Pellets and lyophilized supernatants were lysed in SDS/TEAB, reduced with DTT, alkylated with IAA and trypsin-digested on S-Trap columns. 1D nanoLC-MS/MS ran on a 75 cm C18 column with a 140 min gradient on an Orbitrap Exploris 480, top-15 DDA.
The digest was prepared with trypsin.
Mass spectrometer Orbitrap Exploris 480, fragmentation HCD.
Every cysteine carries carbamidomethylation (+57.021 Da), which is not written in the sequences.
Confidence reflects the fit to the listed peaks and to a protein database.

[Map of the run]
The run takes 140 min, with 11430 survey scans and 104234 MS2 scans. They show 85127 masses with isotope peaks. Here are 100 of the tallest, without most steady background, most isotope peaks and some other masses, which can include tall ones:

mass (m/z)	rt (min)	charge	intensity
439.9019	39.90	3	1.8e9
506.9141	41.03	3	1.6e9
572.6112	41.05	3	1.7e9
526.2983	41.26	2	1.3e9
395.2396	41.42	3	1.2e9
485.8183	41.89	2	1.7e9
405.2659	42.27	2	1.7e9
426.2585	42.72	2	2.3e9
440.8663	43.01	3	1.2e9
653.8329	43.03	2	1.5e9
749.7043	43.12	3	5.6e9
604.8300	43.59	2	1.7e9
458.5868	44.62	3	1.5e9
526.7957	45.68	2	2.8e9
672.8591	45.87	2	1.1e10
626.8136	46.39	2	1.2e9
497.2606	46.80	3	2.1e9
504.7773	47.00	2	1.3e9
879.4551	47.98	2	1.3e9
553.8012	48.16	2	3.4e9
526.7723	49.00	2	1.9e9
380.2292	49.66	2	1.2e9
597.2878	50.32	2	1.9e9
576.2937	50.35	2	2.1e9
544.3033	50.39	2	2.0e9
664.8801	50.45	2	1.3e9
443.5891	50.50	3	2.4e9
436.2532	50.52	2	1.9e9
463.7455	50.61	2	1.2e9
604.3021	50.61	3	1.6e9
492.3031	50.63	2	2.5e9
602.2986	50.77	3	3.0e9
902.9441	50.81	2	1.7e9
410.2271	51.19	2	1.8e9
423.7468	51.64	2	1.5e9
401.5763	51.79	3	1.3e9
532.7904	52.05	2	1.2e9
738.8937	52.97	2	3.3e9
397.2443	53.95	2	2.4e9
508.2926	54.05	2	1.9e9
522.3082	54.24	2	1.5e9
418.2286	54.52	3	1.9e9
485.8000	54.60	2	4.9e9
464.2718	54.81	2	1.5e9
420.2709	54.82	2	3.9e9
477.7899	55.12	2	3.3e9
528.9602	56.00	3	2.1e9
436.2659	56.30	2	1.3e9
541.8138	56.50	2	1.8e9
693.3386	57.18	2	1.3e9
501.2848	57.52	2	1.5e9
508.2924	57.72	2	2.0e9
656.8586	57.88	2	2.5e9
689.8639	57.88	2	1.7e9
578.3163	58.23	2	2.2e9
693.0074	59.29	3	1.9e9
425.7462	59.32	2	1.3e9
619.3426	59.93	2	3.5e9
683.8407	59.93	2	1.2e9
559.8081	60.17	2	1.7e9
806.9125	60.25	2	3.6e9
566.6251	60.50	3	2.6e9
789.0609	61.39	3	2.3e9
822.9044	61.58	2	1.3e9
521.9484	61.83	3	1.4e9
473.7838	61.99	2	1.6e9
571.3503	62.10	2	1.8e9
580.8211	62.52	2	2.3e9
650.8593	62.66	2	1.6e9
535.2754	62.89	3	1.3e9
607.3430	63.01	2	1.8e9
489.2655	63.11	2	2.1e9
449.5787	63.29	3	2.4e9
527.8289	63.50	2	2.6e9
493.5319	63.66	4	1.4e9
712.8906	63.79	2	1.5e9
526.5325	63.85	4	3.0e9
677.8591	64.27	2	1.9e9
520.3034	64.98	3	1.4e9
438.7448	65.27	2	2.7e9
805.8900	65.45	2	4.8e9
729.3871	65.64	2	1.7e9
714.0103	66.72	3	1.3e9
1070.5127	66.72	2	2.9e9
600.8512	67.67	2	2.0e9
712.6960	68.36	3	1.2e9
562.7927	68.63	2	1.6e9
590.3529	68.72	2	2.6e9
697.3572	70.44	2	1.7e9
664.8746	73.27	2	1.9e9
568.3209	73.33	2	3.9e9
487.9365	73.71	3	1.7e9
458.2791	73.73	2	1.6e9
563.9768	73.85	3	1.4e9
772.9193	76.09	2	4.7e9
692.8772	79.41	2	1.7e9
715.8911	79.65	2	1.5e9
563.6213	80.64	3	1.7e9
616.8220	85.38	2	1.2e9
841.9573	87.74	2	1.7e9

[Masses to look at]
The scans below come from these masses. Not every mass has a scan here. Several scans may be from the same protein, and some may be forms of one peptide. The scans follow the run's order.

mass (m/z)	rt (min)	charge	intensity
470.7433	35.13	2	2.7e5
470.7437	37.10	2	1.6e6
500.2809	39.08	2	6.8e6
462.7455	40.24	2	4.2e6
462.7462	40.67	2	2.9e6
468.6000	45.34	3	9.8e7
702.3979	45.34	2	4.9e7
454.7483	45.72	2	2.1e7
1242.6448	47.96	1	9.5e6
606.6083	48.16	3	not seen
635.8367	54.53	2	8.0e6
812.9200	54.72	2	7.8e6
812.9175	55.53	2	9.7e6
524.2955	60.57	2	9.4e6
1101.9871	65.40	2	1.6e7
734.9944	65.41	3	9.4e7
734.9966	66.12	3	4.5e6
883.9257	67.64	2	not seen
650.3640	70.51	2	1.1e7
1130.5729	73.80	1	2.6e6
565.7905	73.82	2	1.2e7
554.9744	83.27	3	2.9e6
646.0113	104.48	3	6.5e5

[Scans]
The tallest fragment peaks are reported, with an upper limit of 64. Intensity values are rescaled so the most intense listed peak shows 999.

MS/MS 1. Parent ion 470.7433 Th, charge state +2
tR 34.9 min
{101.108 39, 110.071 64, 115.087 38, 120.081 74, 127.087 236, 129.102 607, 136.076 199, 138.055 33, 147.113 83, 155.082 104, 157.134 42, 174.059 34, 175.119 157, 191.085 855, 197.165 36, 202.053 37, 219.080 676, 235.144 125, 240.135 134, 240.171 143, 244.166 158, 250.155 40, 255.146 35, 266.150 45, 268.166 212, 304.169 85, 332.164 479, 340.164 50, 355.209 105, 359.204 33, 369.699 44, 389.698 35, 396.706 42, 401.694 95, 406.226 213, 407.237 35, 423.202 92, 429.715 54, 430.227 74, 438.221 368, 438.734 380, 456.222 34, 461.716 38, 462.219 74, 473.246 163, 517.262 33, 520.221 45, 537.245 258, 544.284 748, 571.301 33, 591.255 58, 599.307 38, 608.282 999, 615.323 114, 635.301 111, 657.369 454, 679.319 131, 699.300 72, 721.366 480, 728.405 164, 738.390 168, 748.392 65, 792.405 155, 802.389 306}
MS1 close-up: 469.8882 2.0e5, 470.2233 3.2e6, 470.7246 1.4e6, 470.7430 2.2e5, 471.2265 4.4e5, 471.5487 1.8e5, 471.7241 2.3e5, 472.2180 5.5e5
Possible identities:
1. KIMM(+15.99)M(+15.99)VR - weak
2. KIM(+15.99)MM(+15.99)VR - very weak
3. KIM(+15.99)M(+15.99)MVR - very weak
From: 6-phosphogluconate dehydrogenase, decarboxylating (gndA, A0A6N2RPL0, Bacteroides intestinalis)
Labelled peaks (best match): 101.108 -> a1, 175.119 -> y1, 355.209 -> b3-H2O, 635.301 -> y5-CH4SO, 699.300 -> y5
Apparently also in the isolation window: M(+15.99)AIANTM(+15.99)R (2+, m/z 470.22): 219.080 -> b2, 332.164 -> b3, 423.202 -> y3, 537.245 -> y4, 608.282 -> y5, 721.366 -> y6, 792.405 -> y7

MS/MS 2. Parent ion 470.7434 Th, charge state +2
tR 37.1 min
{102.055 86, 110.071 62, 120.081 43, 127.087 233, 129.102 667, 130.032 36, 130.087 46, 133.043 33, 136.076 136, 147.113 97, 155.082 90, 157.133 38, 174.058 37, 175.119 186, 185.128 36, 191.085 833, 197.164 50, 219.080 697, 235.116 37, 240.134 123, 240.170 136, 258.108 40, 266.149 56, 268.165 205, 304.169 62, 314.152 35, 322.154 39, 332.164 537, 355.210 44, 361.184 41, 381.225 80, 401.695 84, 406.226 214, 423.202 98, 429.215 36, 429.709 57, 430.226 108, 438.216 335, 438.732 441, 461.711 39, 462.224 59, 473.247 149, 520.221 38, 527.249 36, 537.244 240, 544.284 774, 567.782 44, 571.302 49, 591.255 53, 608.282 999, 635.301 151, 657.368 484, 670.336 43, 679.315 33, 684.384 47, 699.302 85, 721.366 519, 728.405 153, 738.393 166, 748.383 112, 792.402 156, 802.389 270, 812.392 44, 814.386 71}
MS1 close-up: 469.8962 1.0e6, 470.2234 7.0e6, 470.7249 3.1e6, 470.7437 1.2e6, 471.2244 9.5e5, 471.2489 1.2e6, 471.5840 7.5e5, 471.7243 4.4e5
Possible identities:
1. KIMM(+15.99)M(+15.99)VR - very weak
2. KIM(+15.99)MM(+15.99)VR - very weak
3. KIM(+15.99)M(+15.99)MVR - very weak
From: 6-phosphogluconate dehydrogenase, decarboxylating (gndA, A0A6N2RPL0, Bacteroides intestinalis)
Labelled peaks (best match): 175.119 -> y1, 355.210 -> b3-H2O, 462.224 -> parent-NH3++, 635.301 -> y5-CH4SO, 699.302 -> y5, 748.383 -> y6-CH4SO, 812.392 -> y6
Apparently also in the isolation window: M(+15.99)AIANTM(+15.99)R (2+, m/z 470.22): 219.080 -> b2, 322.154 -> y2, 332.164 -> b3, 423.202 -> y3, 537.244 -> y4, 608.282 -> y5, 721.366 -> y6, 792.402 -> y7

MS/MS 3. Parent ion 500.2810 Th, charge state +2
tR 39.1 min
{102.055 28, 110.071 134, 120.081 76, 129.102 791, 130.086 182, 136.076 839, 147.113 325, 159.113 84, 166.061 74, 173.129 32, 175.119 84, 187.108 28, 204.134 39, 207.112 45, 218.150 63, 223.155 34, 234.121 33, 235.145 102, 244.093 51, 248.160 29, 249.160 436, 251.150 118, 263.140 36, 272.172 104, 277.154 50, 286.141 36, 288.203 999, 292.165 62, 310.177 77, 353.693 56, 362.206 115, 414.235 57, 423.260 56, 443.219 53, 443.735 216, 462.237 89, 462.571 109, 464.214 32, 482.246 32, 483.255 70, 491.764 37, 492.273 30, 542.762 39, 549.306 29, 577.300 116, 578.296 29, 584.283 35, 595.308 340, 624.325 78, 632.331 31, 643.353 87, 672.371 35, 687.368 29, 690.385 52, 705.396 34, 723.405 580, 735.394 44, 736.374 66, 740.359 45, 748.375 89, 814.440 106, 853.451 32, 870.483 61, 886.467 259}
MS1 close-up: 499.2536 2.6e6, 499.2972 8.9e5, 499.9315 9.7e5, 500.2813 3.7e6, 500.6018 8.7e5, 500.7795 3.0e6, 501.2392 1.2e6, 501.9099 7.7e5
Possible identities:
1. LYKGDIYK - very strong
From: Gliding motility protein GldN (gldN, A0A3E4L227, Bacteroides intestinalis)
Labelled peaks: 129.102 -> y1-H2O, 130.086 -> y1-NH3, 136.076 -> imm Y, 147.113 -> y1, 249.160 -> a2, 277.154 -> b2, 286.141 -> int GDI, 292.165 -> y2-H2O, 310.177 -> y2, 353.693 -> y6-NH3++, 362.206 -> y6++, 414.235 -> int KGDI, 423.260 -> y3, 443.735 -> y7++, 464.214 -> int YKGD, 491.764 -> parent-NH3++, 549.306 -> a5, 577.300 -> b5, 595.308 -> y5, 672.371 -> b6-H2O, 690.385 -> b6, 705.396 -> y6-H2O, 723.405 -> y6, 853.451 -> b7, 886.467 -> y7

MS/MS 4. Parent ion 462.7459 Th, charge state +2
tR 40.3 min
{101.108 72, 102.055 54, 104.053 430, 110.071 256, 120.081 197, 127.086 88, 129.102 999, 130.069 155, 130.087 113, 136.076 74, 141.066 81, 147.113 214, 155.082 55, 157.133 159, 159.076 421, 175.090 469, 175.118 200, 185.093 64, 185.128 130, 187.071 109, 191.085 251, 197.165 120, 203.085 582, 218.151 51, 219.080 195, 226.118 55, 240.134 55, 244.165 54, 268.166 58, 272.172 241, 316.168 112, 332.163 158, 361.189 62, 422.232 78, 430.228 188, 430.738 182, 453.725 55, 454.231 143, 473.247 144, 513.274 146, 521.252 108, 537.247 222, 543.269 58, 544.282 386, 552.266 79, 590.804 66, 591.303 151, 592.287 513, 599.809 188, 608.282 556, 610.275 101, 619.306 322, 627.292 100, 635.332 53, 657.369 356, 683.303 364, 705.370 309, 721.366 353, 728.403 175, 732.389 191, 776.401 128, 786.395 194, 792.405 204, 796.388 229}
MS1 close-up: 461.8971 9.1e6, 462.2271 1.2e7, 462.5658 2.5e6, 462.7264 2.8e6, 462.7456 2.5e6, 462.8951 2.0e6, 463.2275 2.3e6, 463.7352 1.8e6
Possible identities:
1. KIMMM(+15.99)VR - weak
2. KIMM(+15.99)MVR - very weak
From: 6-phosphogluconate dehydrogenase, decarboxylating (gndA, A0A6N2RPL0, Bacteroides intestinalis)
Labelled peaks (best match): 101.108 -> a1, 104.053 -> imm M, 175.118 -> y1, 454.231 -> parent-NH3++, 552.266 -> y4, 619.306 -> y5-CH4SO, 683.303 -> y5, 732.389 -> y6-CH4SO, 796.388 -> y6
Apparently also in the isolation window: MAIANTM(+15.99)R (2+, m/z 462.23): 203.085 -> b2, 316.168 -> b3, 537.247 -> y4, 608.282 -> y5, 721.366 -> y6, 792.405 -> y7

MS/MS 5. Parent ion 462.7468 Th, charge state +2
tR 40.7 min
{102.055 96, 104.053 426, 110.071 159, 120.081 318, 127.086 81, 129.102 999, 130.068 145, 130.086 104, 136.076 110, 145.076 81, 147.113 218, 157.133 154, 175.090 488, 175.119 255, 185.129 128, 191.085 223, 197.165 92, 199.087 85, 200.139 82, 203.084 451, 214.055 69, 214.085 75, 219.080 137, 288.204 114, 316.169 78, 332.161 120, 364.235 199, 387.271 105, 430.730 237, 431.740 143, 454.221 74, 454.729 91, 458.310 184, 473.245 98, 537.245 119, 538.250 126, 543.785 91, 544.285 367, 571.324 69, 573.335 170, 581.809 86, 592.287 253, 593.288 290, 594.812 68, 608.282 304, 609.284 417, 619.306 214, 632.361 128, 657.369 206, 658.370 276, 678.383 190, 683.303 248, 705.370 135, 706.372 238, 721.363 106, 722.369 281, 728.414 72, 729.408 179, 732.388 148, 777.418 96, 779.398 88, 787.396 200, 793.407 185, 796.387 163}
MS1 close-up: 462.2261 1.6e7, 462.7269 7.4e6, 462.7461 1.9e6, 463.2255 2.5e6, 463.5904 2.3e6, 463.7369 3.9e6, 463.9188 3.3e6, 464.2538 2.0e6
Possible identities:
1. KIMMM(+15.99)VR - very weak
2. KIMM(+15.99)MVR - very weak
3. KIM(+15.99)MMVR - very weak
From: 6-phosphogluconate dehydrogenase, decarboxylating (gndA, A0A6N2RPL0, Bacteroides intestinalis)
Labelled peaks (best match): 104.053 -> imm M, 175.119 -> y1, 619.306 -> y5-CH4SO, 683.303 -> y5, 732.388 -> y6-CH4SO, 796.387 -> y6
Apparently also in the isolation window: MAIANTM(+15.99)R (2+, m/z 462.23): 203.084 -> b2, 316.169 -> b3, 537.245 -> y4, 608.282 -> y5, 721.363 -> y6

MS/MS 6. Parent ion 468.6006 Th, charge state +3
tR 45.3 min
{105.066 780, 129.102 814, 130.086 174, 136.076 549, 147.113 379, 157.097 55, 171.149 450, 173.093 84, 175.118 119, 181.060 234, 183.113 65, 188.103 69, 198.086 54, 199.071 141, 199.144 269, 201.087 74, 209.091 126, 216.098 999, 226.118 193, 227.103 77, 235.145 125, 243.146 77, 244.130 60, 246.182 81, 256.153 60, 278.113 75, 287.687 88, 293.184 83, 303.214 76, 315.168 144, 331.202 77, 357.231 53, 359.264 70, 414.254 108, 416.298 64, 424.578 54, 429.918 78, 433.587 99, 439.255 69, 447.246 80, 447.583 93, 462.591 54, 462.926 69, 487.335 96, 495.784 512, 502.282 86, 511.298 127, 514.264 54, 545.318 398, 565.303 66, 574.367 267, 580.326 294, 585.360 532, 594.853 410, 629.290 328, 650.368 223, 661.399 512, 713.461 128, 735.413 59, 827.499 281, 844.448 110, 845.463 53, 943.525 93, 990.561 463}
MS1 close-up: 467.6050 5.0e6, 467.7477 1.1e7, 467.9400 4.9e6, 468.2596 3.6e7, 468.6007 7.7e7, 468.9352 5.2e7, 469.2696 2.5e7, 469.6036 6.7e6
Possible identities:
1. SQVVYNKPELVK - very strong
From: 6-phosphogluconate dehydrogenase, decarboxylating (gndA, A0A6N2RPL0, Bacteroides intestinalis)
Labelled peaks: 129.102 -> y1-H2O, 130.086 -> y1-NH3, 136.076 -> imm Y, 147.113 -> y1, 171.149 -> int VV-CO, 188.103 -> a2, 198.086 -> b2-H2O, 199.071 -> b2-NH3, 199.144 -> int VV, 209.091 -> int PE-H2O, 216.098 -> b2, 227.103 -> int PE, 243.146 -> int NK, 246.182 -> y2, 278.113 -> int YN, 293.184 -> y5++, 315.168 -> b3, 357.231 -> y6++, 359.264 -> y3, 414.254 -> y7++, 439.255 -> int PELV, 462.926 -> parent-NH3+++, 495.784 -> y8++, 514.264 -> b9-H2O++, 545.318 -> y9++, 585.360 -> y5, 594.853 -> y10++, 650.368 -> y11-NH3++, 713.461 -> y6, 827.499 -> y7, 990.561 -> y8

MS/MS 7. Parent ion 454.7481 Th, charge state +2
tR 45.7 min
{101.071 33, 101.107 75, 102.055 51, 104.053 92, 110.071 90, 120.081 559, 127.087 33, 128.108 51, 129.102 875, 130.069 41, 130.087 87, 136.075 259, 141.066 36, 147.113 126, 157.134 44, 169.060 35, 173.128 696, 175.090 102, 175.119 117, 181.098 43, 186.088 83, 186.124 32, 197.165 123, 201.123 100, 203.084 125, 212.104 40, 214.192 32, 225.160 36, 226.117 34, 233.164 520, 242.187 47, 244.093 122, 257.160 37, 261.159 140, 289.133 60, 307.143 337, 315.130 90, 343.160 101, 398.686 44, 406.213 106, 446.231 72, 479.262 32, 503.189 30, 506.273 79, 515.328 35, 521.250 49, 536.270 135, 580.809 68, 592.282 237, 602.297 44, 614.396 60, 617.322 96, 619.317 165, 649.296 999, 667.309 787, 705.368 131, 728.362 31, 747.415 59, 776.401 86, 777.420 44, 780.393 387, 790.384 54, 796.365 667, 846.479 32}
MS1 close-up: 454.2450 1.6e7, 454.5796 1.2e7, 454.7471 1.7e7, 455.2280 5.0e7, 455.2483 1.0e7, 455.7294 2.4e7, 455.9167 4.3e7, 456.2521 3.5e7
Possible identities:
1. KIMMMVR - strong
From: 6-phosphogluconate dehydrogenase, decarboxylating (gndA, A0A6N2RPL0, Bacteroides intestinalis)
Labelled peaks: 101.107 -> a1, 104.053 -> imm M, 175.119 -> y1, 214.192 -> a2, 225.160 -> b2-NH3, 242.187 -> b2, 257.160 -> y2-NH3, 446.231 -> parent-NH3++, 536.270 -> y4, 667.309 -> y5, 780.393 -> y6

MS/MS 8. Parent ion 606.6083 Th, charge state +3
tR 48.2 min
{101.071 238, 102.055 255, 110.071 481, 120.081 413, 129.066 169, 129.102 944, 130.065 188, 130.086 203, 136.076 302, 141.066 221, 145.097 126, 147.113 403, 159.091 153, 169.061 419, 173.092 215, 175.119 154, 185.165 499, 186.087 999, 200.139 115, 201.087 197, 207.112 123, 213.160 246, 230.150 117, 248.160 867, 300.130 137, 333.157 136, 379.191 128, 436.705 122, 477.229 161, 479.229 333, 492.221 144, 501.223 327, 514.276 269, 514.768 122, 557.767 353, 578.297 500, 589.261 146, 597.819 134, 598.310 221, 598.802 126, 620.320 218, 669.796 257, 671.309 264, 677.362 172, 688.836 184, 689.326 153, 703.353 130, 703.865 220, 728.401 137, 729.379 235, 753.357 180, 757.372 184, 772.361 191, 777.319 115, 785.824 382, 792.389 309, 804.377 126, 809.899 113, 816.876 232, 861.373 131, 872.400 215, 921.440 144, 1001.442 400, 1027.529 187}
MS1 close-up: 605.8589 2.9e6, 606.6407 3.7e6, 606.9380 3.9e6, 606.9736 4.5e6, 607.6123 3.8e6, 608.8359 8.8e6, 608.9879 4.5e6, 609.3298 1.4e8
Possible identities:
1. GQFFHENWTGHGGDTK - strong
From: 6-phosphogluconate dehydrogenase, decarboxylating (gndA, A0A6N2RPL0, Bacteroides intestinalis)
Labelled peaks: 101.071 -> imm Q, 102.055 -> imm E, 110.071 -> imm H, 120.081 -> imm F, 129.102 -> y1-H2O, 130.086 -> y1-NH3, 147.113 -> y1, 159.091 -> imm W, 169.061 -> b2-NH3, 173.092 -> y3-H2O++, 186.087 -> b2, 230.150 -> y2-H2O, 248.160 -> y2, 333.157 -> b3, 477.229 -> y5, 669.796 -> y12++, 671.309 -> y7, 772.361 -> y8, 777.319 -> b14-NH3++, 785.824 -> b14++

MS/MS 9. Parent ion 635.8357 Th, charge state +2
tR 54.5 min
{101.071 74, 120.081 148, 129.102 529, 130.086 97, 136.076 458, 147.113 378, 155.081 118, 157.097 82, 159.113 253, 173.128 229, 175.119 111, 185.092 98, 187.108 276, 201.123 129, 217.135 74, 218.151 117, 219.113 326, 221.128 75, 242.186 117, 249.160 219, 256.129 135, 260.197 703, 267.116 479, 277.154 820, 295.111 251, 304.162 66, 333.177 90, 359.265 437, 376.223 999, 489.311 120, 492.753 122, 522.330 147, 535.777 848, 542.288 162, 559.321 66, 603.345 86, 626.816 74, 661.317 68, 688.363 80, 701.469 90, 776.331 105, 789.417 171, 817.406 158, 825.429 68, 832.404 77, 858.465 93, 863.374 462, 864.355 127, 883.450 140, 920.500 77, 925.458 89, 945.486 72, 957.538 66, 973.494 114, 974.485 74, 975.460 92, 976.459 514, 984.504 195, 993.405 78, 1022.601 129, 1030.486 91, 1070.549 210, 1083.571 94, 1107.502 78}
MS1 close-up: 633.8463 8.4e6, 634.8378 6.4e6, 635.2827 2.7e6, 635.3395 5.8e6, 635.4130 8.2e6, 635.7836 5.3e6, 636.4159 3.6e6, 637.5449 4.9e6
Possible identities:
1. TVPGVEEGVVER - very strong
From: 6-phosphogluconate dehydrogenase, decarboxylating (gndA, A0A6N2RPL0, Bacteroides intestinalis)
Labelled peaks: 173.128 -> a2, 175.119 -> y1, 201.123 -> b2, 304.162 -> y2, 535.777 -> y10++, 542.288 -> y5-NH3, 559.321 -> y5, 688.363 -> y6, 817.406 -> y7, 973.494 -> y9, 1070.549 -> y10
Apparently also in the isolation window: YMISDEVEER (2+, m/z 635.78): 295.111 -> b2, 661.317 -> y5, 863.374 -> y7, 976.459 -> y8, 1107.502 -> y9

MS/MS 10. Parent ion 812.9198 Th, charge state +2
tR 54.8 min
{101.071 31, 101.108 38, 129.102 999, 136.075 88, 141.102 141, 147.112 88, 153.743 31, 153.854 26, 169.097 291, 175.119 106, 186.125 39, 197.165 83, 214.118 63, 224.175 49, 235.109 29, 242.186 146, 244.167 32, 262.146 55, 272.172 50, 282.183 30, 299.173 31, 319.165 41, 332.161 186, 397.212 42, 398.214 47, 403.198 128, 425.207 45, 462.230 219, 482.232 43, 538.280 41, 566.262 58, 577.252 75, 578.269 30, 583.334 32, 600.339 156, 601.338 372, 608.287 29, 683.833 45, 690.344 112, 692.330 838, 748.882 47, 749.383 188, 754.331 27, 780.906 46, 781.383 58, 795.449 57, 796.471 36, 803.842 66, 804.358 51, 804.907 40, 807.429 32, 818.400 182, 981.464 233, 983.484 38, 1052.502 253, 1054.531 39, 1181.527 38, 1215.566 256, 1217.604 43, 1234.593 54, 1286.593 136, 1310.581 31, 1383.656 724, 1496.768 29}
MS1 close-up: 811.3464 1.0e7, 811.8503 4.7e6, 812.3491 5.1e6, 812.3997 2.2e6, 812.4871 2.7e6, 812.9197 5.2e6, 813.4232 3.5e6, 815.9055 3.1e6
Possible identities:
1. KIPAYAYQLDGTER - very strong
From: Gliding motility protein GldN (gldN, A0A3E4L227, Bacteroides intestinalis)
Labelled peaks: 101.071 -> imm Q, 101.108 -> a1, 136.075 -> imm Y, 141.102 -> int PA-CO, 169.097 -> int PA, 175.119 -> y1, 224.175 -> b2-H2O, 235.109 -> int AY, 242.186 -> b2, 282.183 -> int IPA, 332.161 -> int PAY, 403.198 -> int PAYA, 462.230 -> y4, 482.232 -> y8-H2O++, 566.262 -> int PAYAY, 577.252 -> y5, 608.287 -> y10++, 690.344 -> y6, 692.330 -> y12++, 748.882 -> y13++, 818.400 -> y7, 981.464 -> y8, 1052.502 -> y9, 1215.566 -> y10, 1286.593 -> y11, 1383.656 -> y12

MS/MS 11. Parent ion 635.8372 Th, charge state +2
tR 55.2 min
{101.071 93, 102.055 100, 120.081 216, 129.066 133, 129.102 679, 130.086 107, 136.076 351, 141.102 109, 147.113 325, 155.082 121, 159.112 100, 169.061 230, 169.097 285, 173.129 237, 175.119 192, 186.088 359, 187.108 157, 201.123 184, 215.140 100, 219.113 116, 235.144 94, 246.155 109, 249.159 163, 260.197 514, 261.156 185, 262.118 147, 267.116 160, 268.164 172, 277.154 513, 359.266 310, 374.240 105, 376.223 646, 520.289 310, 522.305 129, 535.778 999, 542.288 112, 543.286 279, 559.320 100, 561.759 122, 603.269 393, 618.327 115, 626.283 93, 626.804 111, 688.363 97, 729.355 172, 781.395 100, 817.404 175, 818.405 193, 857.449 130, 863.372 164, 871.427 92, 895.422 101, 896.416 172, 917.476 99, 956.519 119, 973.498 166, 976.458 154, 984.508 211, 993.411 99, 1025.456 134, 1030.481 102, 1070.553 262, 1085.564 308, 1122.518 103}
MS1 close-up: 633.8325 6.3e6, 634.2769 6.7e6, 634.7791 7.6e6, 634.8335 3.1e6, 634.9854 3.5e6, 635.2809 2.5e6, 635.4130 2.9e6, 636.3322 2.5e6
The same precursor as scan 9. The peaks in common include scan 9's b2, y1, y5, y6, y7, y9, y10 and y10++.
Possible identities:
1. TVPGVEEGVVER - very strong
From: 6-phosphogluconate dehydrogenase, decarboxylating (gndA, A0A6N2RPL0, Bacteroides intestinalis)
Labelled peaks: 102.055 -> imm E, 173.129 -> a2, 175.119 -> y1, 201.123 -> b2, 535.778 -> y10++, 542.288 -> y5-NH3, 559.320 -> y5, 688.363 -> y6, 817.404 -> y7, 973.498 -> y9, 1070.553 -> y10

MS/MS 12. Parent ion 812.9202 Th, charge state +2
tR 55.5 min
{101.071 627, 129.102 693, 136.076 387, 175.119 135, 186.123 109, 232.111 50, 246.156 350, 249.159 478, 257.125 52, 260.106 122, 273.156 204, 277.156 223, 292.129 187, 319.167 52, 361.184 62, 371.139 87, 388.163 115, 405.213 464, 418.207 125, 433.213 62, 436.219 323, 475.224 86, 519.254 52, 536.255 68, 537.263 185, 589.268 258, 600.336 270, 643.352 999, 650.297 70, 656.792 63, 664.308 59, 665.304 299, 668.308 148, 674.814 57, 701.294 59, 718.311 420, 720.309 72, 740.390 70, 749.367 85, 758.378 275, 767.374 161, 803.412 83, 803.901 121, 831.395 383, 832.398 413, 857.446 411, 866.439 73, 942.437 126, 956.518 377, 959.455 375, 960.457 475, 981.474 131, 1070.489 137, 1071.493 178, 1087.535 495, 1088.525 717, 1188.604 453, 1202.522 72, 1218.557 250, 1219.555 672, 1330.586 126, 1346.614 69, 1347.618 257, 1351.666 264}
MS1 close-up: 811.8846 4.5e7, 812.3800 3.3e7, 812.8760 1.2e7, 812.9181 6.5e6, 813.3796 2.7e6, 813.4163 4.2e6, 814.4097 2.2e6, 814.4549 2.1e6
Possible identities:
1. SGKYTMVVDPINSGR as its M+1 isotope - strong
From: TldD/PmbA family protein (DWX27_19765, A0A139KUP4, Bacteroides intestinalis)
Labelled peaks: 136.076 -> imm Y, 175.119 -> y1, 273.156 -> b3, 418.207 -> b4-H2O, 433.213 -> y4, 436.219 -> b4, 519.254 -> b5-H2O, 537.263 -> b5, 643.352 -> y6, 650.297 -> b6-H2O, 668.308 -> b6, 740.390 -> y13++, 749.367 -> b7-H2O, 758.378 -> y7, 767.374 -> b7, 803.412 -> parent-H2O++, 803.901 -> parent-NH3++, 857.446 -> y8, 866.439 -> b8, 956.518 -> y9, 981.474 -> b9, 1188.604 -> y11, 1351.666 -> y12
Apparently also in the isolation window: LYQMQQLENNDAR (2+, m/z 811.89): 246.156 -> y2, 277.156 -> b2, 361.184 -> y3, 405.213 -> b3, 475.224 -> y4, 536.255 -> b4, 589.268 -> y5, 664.308 -> b5, 718.311 -> y6, 831.395 -> y7, 959.455 -> y8, 1218.557 -> y10, 1346.614 -> y11

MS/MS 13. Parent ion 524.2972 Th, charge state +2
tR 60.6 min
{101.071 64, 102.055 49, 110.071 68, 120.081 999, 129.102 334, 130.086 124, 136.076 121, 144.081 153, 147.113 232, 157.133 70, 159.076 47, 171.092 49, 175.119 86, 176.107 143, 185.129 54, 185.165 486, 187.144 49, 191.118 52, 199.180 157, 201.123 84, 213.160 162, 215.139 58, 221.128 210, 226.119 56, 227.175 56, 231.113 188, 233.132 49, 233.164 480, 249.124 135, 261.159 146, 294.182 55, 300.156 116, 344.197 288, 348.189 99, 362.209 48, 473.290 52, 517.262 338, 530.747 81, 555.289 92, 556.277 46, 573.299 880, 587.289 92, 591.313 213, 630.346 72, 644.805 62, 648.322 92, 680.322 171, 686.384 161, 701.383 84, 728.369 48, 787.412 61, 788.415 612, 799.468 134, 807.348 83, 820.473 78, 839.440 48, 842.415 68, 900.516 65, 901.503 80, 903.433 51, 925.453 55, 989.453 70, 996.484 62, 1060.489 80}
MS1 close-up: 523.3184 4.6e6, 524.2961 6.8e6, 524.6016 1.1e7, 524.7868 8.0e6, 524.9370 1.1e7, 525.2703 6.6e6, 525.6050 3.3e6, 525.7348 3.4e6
Possible identities:
1. FTLIPQNSK - very strong
From: Inner membrane protein YhiM (yhiM, A0A6N2RLG1, Bacteroides intestinalis)
Labelled peaks: 101.071 -> imm Q, 120.081 -> imm F, 129.102 -> y1-H2O, 130.086 -> y1-NH3, 147.113 -> y1, 221.128 -> a2, 231.113 -> b2-H2O, 249.124 -> b2, 344.197 -> b3-H2O, 348.189 -> y3, 362.209 -> b3, 555.289 -> y5-H2O, 556.277 -> y5-NH3, 573.299 -> y5, 686.384 -> y6, 799.468 -> y7, 900.516 -> y8
Apparently also in the isolation window: VLADLAM(+15.99)NHPEAFK (3+, m/z 524.60): 213.160 -> b2, 294.182 -> y2, 591.313 -> y5, 728.369 -> y6, 842.415 -> y7, 989.453 -> y8, 1060.489 -> y9

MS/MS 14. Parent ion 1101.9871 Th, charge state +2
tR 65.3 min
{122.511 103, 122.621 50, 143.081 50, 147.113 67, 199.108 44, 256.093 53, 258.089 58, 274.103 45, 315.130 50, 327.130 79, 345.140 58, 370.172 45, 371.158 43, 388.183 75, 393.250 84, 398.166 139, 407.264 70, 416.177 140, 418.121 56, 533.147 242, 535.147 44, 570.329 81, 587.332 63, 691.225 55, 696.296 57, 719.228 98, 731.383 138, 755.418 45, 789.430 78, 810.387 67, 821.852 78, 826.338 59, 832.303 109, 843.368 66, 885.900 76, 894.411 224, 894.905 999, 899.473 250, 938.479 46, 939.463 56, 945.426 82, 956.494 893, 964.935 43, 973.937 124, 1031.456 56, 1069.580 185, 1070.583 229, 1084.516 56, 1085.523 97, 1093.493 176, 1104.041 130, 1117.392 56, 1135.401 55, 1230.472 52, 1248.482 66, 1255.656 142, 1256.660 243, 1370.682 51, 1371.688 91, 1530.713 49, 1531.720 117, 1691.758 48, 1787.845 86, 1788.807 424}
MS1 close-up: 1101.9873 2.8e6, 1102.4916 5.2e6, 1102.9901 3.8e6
Possible identities:
1. AADGTPCCDWIGPAGSGHFVK - very strong
From: 6-phosphogluconate dehydrogenase, decarboxylating (gndA, A0A6N2RPL0, Bacteroides intestinalis)
Labelled peaks: 143.081 -> b2, 147.113 -> y1, 256.093 -> int DGT-H2O, 274.103 -> int DGT, 315.130 -> b4, 345.140 -> int ADGT, 370.172 -> int PAGSG, 371.158 -> int DGTP, 388.183 -> a5, 393.250 -> y3, 398.166 -> b5-H2O, 416.177 -> b5, 418.121 -> int PCC, 533.147 -> int PCCD, 587.332 -> y5, 719.228 -> int PCCDW, 731.383 -> y7, 899.473 -> y9, 938.479 -> y10-H2O, 939.463 -> y10-NH3, 956.494 -> y10, 1069.580 -> y11, 1070.583 -> y11 isotope, 1255.656 -> y12, 1370.682 -> y13, 1530.713 -> y14

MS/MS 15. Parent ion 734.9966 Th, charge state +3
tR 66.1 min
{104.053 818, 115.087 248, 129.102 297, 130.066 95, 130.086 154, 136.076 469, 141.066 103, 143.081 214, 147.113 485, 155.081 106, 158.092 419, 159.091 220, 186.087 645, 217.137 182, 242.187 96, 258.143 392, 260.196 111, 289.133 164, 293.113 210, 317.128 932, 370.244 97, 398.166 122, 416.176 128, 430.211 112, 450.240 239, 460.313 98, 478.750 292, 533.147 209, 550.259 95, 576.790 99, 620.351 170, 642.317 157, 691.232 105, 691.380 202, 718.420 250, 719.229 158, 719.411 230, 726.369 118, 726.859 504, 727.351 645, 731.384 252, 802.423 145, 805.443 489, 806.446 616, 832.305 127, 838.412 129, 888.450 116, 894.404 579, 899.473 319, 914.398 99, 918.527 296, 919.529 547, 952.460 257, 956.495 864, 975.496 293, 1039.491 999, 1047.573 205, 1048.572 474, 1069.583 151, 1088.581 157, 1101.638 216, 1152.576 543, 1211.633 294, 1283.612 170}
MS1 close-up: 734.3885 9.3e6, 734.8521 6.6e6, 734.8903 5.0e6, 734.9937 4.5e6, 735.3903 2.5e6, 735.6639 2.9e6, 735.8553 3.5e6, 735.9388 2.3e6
Same neutral mass as scan 14, in a different charge state. Shared peaks include that scan's b2, b5, y1, y7, y9, y10 and y11.
Possible identities:
1. AADGTPCCDWIGPAGSGHFVK - strong
From: 6-phosphogluconate dehydrogenase, decarboxylating (gndA, A0A6N2RPL0, Bacteroides intestinalis)
Labelled peaks: 115.087 -> a2, 129.102 -> y1-H2O, 130.086 -> y1-NH3, 143.081 -> b2, 147.113 -> y1, 159.091 -> imm W, 398.166 -> b5-H2O, 416.176 -> b5, 450.240 -> y9++, 478.750 -> y10++, 533.147 -> int PCCD, 719.229 -> int PCCDW, 731.384 -> y7, 802.423 -> y8, 894.404 -> y16++, 899.473 -> y9, 956.495 -> y10, 1069.583 -> y11
Apparently also in the isolation window: NAMLSNM(+15.99)ACSLIK (2+, m/z 734.85): 186.087 -> b2, 260.196 -> y2, 317.128 -> b3, 430.211 -> b4, 460.313 -> y4, 691.380 -> y6, 838.412 -> y7, 952.460 -> y8, 1039.491 -> y9, 1152.576 -> y10, 1283.612 -> y11

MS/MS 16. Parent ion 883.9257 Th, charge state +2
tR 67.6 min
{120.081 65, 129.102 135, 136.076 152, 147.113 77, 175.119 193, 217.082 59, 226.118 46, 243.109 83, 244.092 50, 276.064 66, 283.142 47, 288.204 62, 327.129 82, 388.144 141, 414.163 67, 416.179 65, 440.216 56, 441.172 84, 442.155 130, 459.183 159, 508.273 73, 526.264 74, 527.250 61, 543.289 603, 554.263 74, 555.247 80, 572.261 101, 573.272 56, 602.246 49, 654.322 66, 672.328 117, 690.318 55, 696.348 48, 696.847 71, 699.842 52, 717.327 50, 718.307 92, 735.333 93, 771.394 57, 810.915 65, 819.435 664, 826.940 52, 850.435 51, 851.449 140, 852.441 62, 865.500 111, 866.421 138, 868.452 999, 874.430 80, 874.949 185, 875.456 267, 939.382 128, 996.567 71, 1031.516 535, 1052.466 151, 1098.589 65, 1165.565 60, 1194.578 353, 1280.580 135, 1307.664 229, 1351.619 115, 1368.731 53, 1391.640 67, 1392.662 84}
Possible identities:
1. DTNGALYYPVEPQGNK as its M+1 isotope - very strong
From: Gliding motility protein GldN (gldN, A0A3E4L227, Bacteroides intestinalis)
Labelled peaks: 129.102 -> y1-H2O, 136.076 -> imm Y, 147.113 -> y1, 217.082 -> b2, 226.118 -> int PQ, 243.109 -> int NGA, 283.142 -> int PQG, 388.144 -> b4, 440.216 -> int LYY, 441.172 -> b5-H2O, 442.155 -> b5-NH3, 459.183 -> b5, 526.264 -> y5-NH3, 543.289 -> y5, 572.261 -> b6, 654.322 -> y6-H2O, 672.328 -> y6, 717.327 -> b7-H2O, 718.307 -> b7-NH3, 735.333 -> b7, 771.394 -> y7, 850.435 -> y8-H2O, 868.452 -> y8, 1031.516 -> y9, 1194.578 -> y10, 1307.664 -> y11

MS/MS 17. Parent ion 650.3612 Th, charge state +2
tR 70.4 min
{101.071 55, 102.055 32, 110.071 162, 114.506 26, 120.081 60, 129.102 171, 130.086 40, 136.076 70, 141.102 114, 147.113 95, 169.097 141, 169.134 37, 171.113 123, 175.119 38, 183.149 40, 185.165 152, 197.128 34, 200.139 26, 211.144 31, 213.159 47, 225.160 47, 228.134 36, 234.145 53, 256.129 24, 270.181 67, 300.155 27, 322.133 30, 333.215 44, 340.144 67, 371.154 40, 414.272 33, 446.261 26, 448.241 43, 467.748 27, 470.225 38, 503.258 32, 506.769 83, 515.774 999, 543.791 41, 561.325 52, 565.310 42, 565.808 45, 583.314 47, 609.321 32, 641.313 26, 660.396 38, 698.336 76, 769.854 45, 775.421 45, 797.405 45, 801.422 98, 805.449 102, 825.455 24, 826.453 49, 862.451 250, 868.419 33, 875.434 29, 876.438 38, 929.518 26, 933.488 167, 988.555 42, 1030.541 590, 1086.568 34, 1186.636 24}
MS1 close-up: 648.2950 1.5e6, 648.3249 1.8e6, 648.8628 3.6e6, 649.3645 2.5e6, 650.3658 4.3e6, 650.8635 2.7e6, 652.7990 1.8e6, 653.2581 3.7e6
Possible identities:
1. LGVPASDVIDVSK - very strong
From: Flavodoxin (isiB_2, A0A6N2UUS6, Bacteroides intestinalis)
Labelled peaks: 129.102 -> y1-H2O, 130.086 -> y1-NH3, 141.102 -> int PA-CO, 147.113 -> y1, 169.097 -> int PA, 169.134 -> int VP-CO, 171.113 -> b2, 185.165 -> int VI-CO, 197.128 -> int VP, 213.159 -> int VI, 234.145 -> y2, 256.129 -> int PAS, 270.181 -> b3, 333.215 -> y3, 371.154 -> int PASD, 448.241 -> y4, 470.225 -> int PASDV, 506.769 -> y10-H2O++, 515.774 -> y10++, 561.325 -> y5, 565.310 -> y11++, 565.808 -> y11++ isotope, 660.396 -> y6, 775.421 -> y7, 862.451 -> y8, 933.488 -> y9, 1030.541 -> y10, 1186.636 -> y12

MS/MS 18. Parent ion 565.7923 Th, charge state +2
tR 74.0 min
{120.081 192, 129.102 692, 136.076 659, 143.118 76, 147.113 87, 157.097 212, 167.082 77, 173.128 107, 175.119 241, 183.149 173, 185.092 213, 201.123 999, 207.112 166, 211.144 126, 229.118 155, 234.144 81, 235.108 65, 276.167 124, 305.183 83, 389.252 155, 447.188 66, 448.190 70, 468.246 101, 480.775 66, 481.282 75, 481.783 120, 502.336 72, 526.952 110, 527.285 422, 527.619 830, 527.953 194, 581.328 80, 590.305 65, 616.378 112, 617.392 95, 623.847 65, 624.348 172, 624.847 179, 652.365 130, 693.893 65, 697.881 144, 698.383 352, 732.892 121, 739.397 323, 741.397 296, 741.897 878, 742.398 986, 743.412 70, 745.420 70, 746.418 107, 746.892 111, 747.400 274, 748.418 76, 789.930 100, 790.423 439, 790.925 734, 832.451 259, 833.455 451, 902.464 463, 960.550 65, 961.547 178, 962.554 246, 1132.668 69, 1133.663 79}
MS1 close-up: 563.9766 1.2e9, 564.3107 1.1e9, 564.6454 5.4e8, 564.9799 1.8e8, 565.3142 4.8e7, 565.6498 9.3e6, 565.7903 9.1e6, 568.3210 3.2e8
Possible identities:
1. DIYSALYASK - very strong
From: 6-phosphogluconate dehydrogenase, decarboxylating (gndA, A0A6N2RPL0, Bacteroides intestinalis)
Labelled peaks: 129.102 -> y1-H2O, 136.076 -> imm Y, 147.113 -> y1, 201.123 -> a2, 229.118 -> b2, 234.144 -> y2, 305.183 -> y3, 468.246 -> y4, 581.328 -> y5, 652.365 -> y6, 739.397 -> y7, 902.464 -> y8

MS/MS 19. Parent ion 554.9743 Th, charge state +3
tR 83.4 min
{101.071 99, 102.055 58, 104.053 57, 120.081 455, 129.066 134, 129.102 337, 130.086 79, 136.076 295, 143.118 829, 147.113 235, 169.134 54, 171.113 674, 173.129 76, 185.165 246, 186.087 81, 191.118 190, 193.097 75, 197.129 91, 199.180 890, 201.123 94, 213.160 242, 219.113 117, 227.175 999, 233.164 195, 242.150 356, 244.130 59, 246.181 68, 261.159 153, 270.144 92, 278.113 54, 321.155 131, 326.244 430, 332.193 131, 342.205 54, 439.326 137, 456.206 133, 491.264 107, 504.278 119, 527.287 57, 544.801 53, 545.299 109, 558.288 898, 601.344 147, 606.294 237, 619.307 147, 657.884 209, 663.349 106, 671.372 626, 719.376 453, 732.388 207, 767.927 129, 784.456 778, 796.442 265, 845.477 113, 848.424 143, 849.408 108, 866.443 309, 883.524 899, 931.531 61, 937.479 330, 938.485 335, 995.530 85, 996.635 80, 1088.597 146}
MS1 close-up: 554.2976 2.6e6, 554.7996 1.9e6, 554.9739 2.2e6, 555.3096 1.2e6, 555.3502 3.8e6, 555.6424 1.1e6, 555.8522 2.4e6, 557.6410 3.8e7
Possible identities:
1. AGGYLIDKILDTAGQK - very strong
From: 6-phosphogluconate dehydrogenase, decarboxylating (gndA, A0A6N2RPL0, Bacteroides intestinalis)
Labelled peaks: 101.071 -> a2, 129.066 -> b2, 129.102 -> y1-H2O, 130.086 -> y1-NH3, 136.076 -> imm Y, 147.113 -> y1, 186.087 -> b3, 244.130 -> y5-NH3++, 332.193 -> y3, 504.278 -> y5, 544.801 -> y10++, 601.344 -> y11++, 619.307 -> y6, 657.884 -> y12++, 732.388 -> y7, 767.927 -> y14++, 796.442 -> y15++, 845.477 -> y8, 931.531 -> b9, 1088.597 -> y10
Apparently also in the isolation window: GLAFIDNMVK (2+, m/z 554.30): 171.113 -> b2, 242.150 -> b3, 246.181 -> y2, 491.264 -> y4, 606.294 -> y5, 719.376 -> y6, 866.443 -> y7, 937.479 -> y8

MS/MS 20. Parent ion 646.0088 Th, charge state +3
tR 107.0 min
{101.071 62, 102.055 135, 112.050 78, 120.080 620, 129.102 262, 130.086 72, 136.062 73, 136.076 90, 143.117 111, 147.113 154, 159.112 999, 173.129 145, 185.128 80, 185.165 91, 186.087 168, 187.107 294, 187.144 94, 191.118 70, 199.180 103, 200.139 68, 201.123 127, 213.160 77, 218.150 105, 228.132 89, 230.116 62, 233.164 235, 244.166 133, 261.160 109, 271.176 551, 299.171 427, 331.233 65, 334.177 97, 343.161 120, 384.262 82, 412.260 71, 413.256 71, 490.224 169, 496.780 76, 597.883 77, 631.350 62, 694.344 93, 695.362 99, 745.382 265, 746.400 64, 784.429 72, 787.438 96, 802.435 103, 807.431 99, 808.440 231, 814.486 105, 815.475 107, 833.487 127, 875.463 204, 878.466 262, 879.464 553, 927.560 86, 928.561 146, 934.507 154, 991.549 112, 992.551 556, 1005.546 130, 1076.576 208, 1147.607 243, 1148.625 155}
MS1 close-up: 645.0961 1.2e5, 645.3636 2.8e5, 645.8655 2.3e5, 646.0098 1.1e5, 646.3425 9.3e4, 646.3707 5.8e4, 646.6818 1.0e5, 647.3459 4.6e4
Possible identities:
1. SVFLNDIAAAFEASQKPK - very strong
From: 6-phosphogluconate dehydrogenase, decarboxylating (gndA, A0A6N2RPL0, Bacteroides intestinalis)
Labelled peaks: 101.071 -> imm Q, 102.055 -> imm E, 120.080 -> imm F, 129.102 -> y1-H2O, 130.086 -> y1-NH3, 147.113 -> y1, 159.112 -> a2, 187.107 -> b2, 244.166 -> y2, 334.177 -> b3, 343.161 -> int LND, 745.382 -> y14++, 787.438 -> y7, 875.463 -> y16++, 934.507 -> y8, 1005.546 -> y9, 1076.576 -> y10, 1147.607 -> y11
Apparently also in the isolation window: AGGIIAIM(+15.99)SELAK (2+, m/z 645.36): 186.087 -> b3, 218.150 -> y2, 299.171 -> b4, 331.233 -> y3, 694.344 -> y6, 807.431 -> y7, 878.466 -> y8, 991.549 -> y9

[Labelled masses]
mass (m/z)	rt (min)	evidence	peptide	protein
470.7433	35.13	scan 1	KIMM(+15.99)M(+15.99)VR (site uncertain)	gndA
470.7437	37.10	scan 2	KIMM(+15.99)M(+15.99)VR (site uncertain)	gndA
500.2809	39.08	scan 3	LYKGDIYK	gldN
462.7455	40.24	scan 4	KIMMM(+15.99)VR (site uncertain)	gndA
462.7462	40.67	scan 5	KIMMM(+15.99)VR (site uncertain)	gndA
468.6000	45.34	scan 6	SQVVYNKPELVK	gndA
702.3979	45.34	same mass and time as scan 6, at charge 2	SQVVYNKPELVK	gndA
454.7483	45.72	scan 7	KIMMMVR	gndA
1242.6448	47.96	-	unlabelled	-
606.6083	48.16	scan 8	GQFFHENWTGHGGDTK	gndA
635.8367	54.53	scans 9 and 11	TVPGVEEGVVER	gndA
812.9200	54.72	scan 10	KIPAYAYQLDGTER	gldN
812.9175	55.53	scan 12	SGKYTMVVDPINSGR as its M+1 isotope	TldD/PmbA family protein (A0A139KUP4)
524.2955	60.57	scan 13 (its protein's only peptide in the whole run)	FTLIPQNSK	yhiM (rests on one peptide)
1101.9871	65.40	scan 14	AADGTPCCDWIGPAGSGHFVK	gndA
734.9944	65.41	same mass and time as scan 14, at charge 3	AADGTPCCDWIGPAGSGHFVK	gndA
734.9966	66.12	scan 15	AADGTPCCDWIGPAGSGHFVK	gndA
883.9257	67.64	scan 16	DTNGALYYPVEPQGNK as its M+1 isotope	gldN
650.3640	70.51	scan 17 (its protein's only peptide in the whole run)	LGVPASDVIDVSK	Flavodoxin (A0A6N2UUS6) (rests on one peptide)
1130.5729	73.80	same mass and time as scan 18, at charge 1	DIYSALYASK	gndA
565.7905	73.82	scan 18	DIYSALYASK	gndA
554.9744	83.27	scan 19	AGGYLIDKILDTAGQK	gndA
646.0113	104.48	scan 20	SVFLNDIAAAFEASQKPK	gndA

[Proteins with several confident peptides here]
- Scans 1, 2, 4, 5, 6, 7, 8, 9, 11, 14, 15, 18, 19 and 20: 8 peptides of 6-phosphogluconate dehydrogenase, decarboxylating (gndA, A0A6N2RPL0, Bacteroides intestinalis). These scans cover residues 42-53, 82-88, 176-196, 258-273, 321-342, 381-398 and 474-489 of its 495 residues.
- Scans 3, 10 and 16: 3 peptides of Gliding motility protein GldN (gldN, A0A3E4L227, Bacteroides intestinalis). These scans cover residues 52-67, 82-95 and 222-229 of its 339 residues.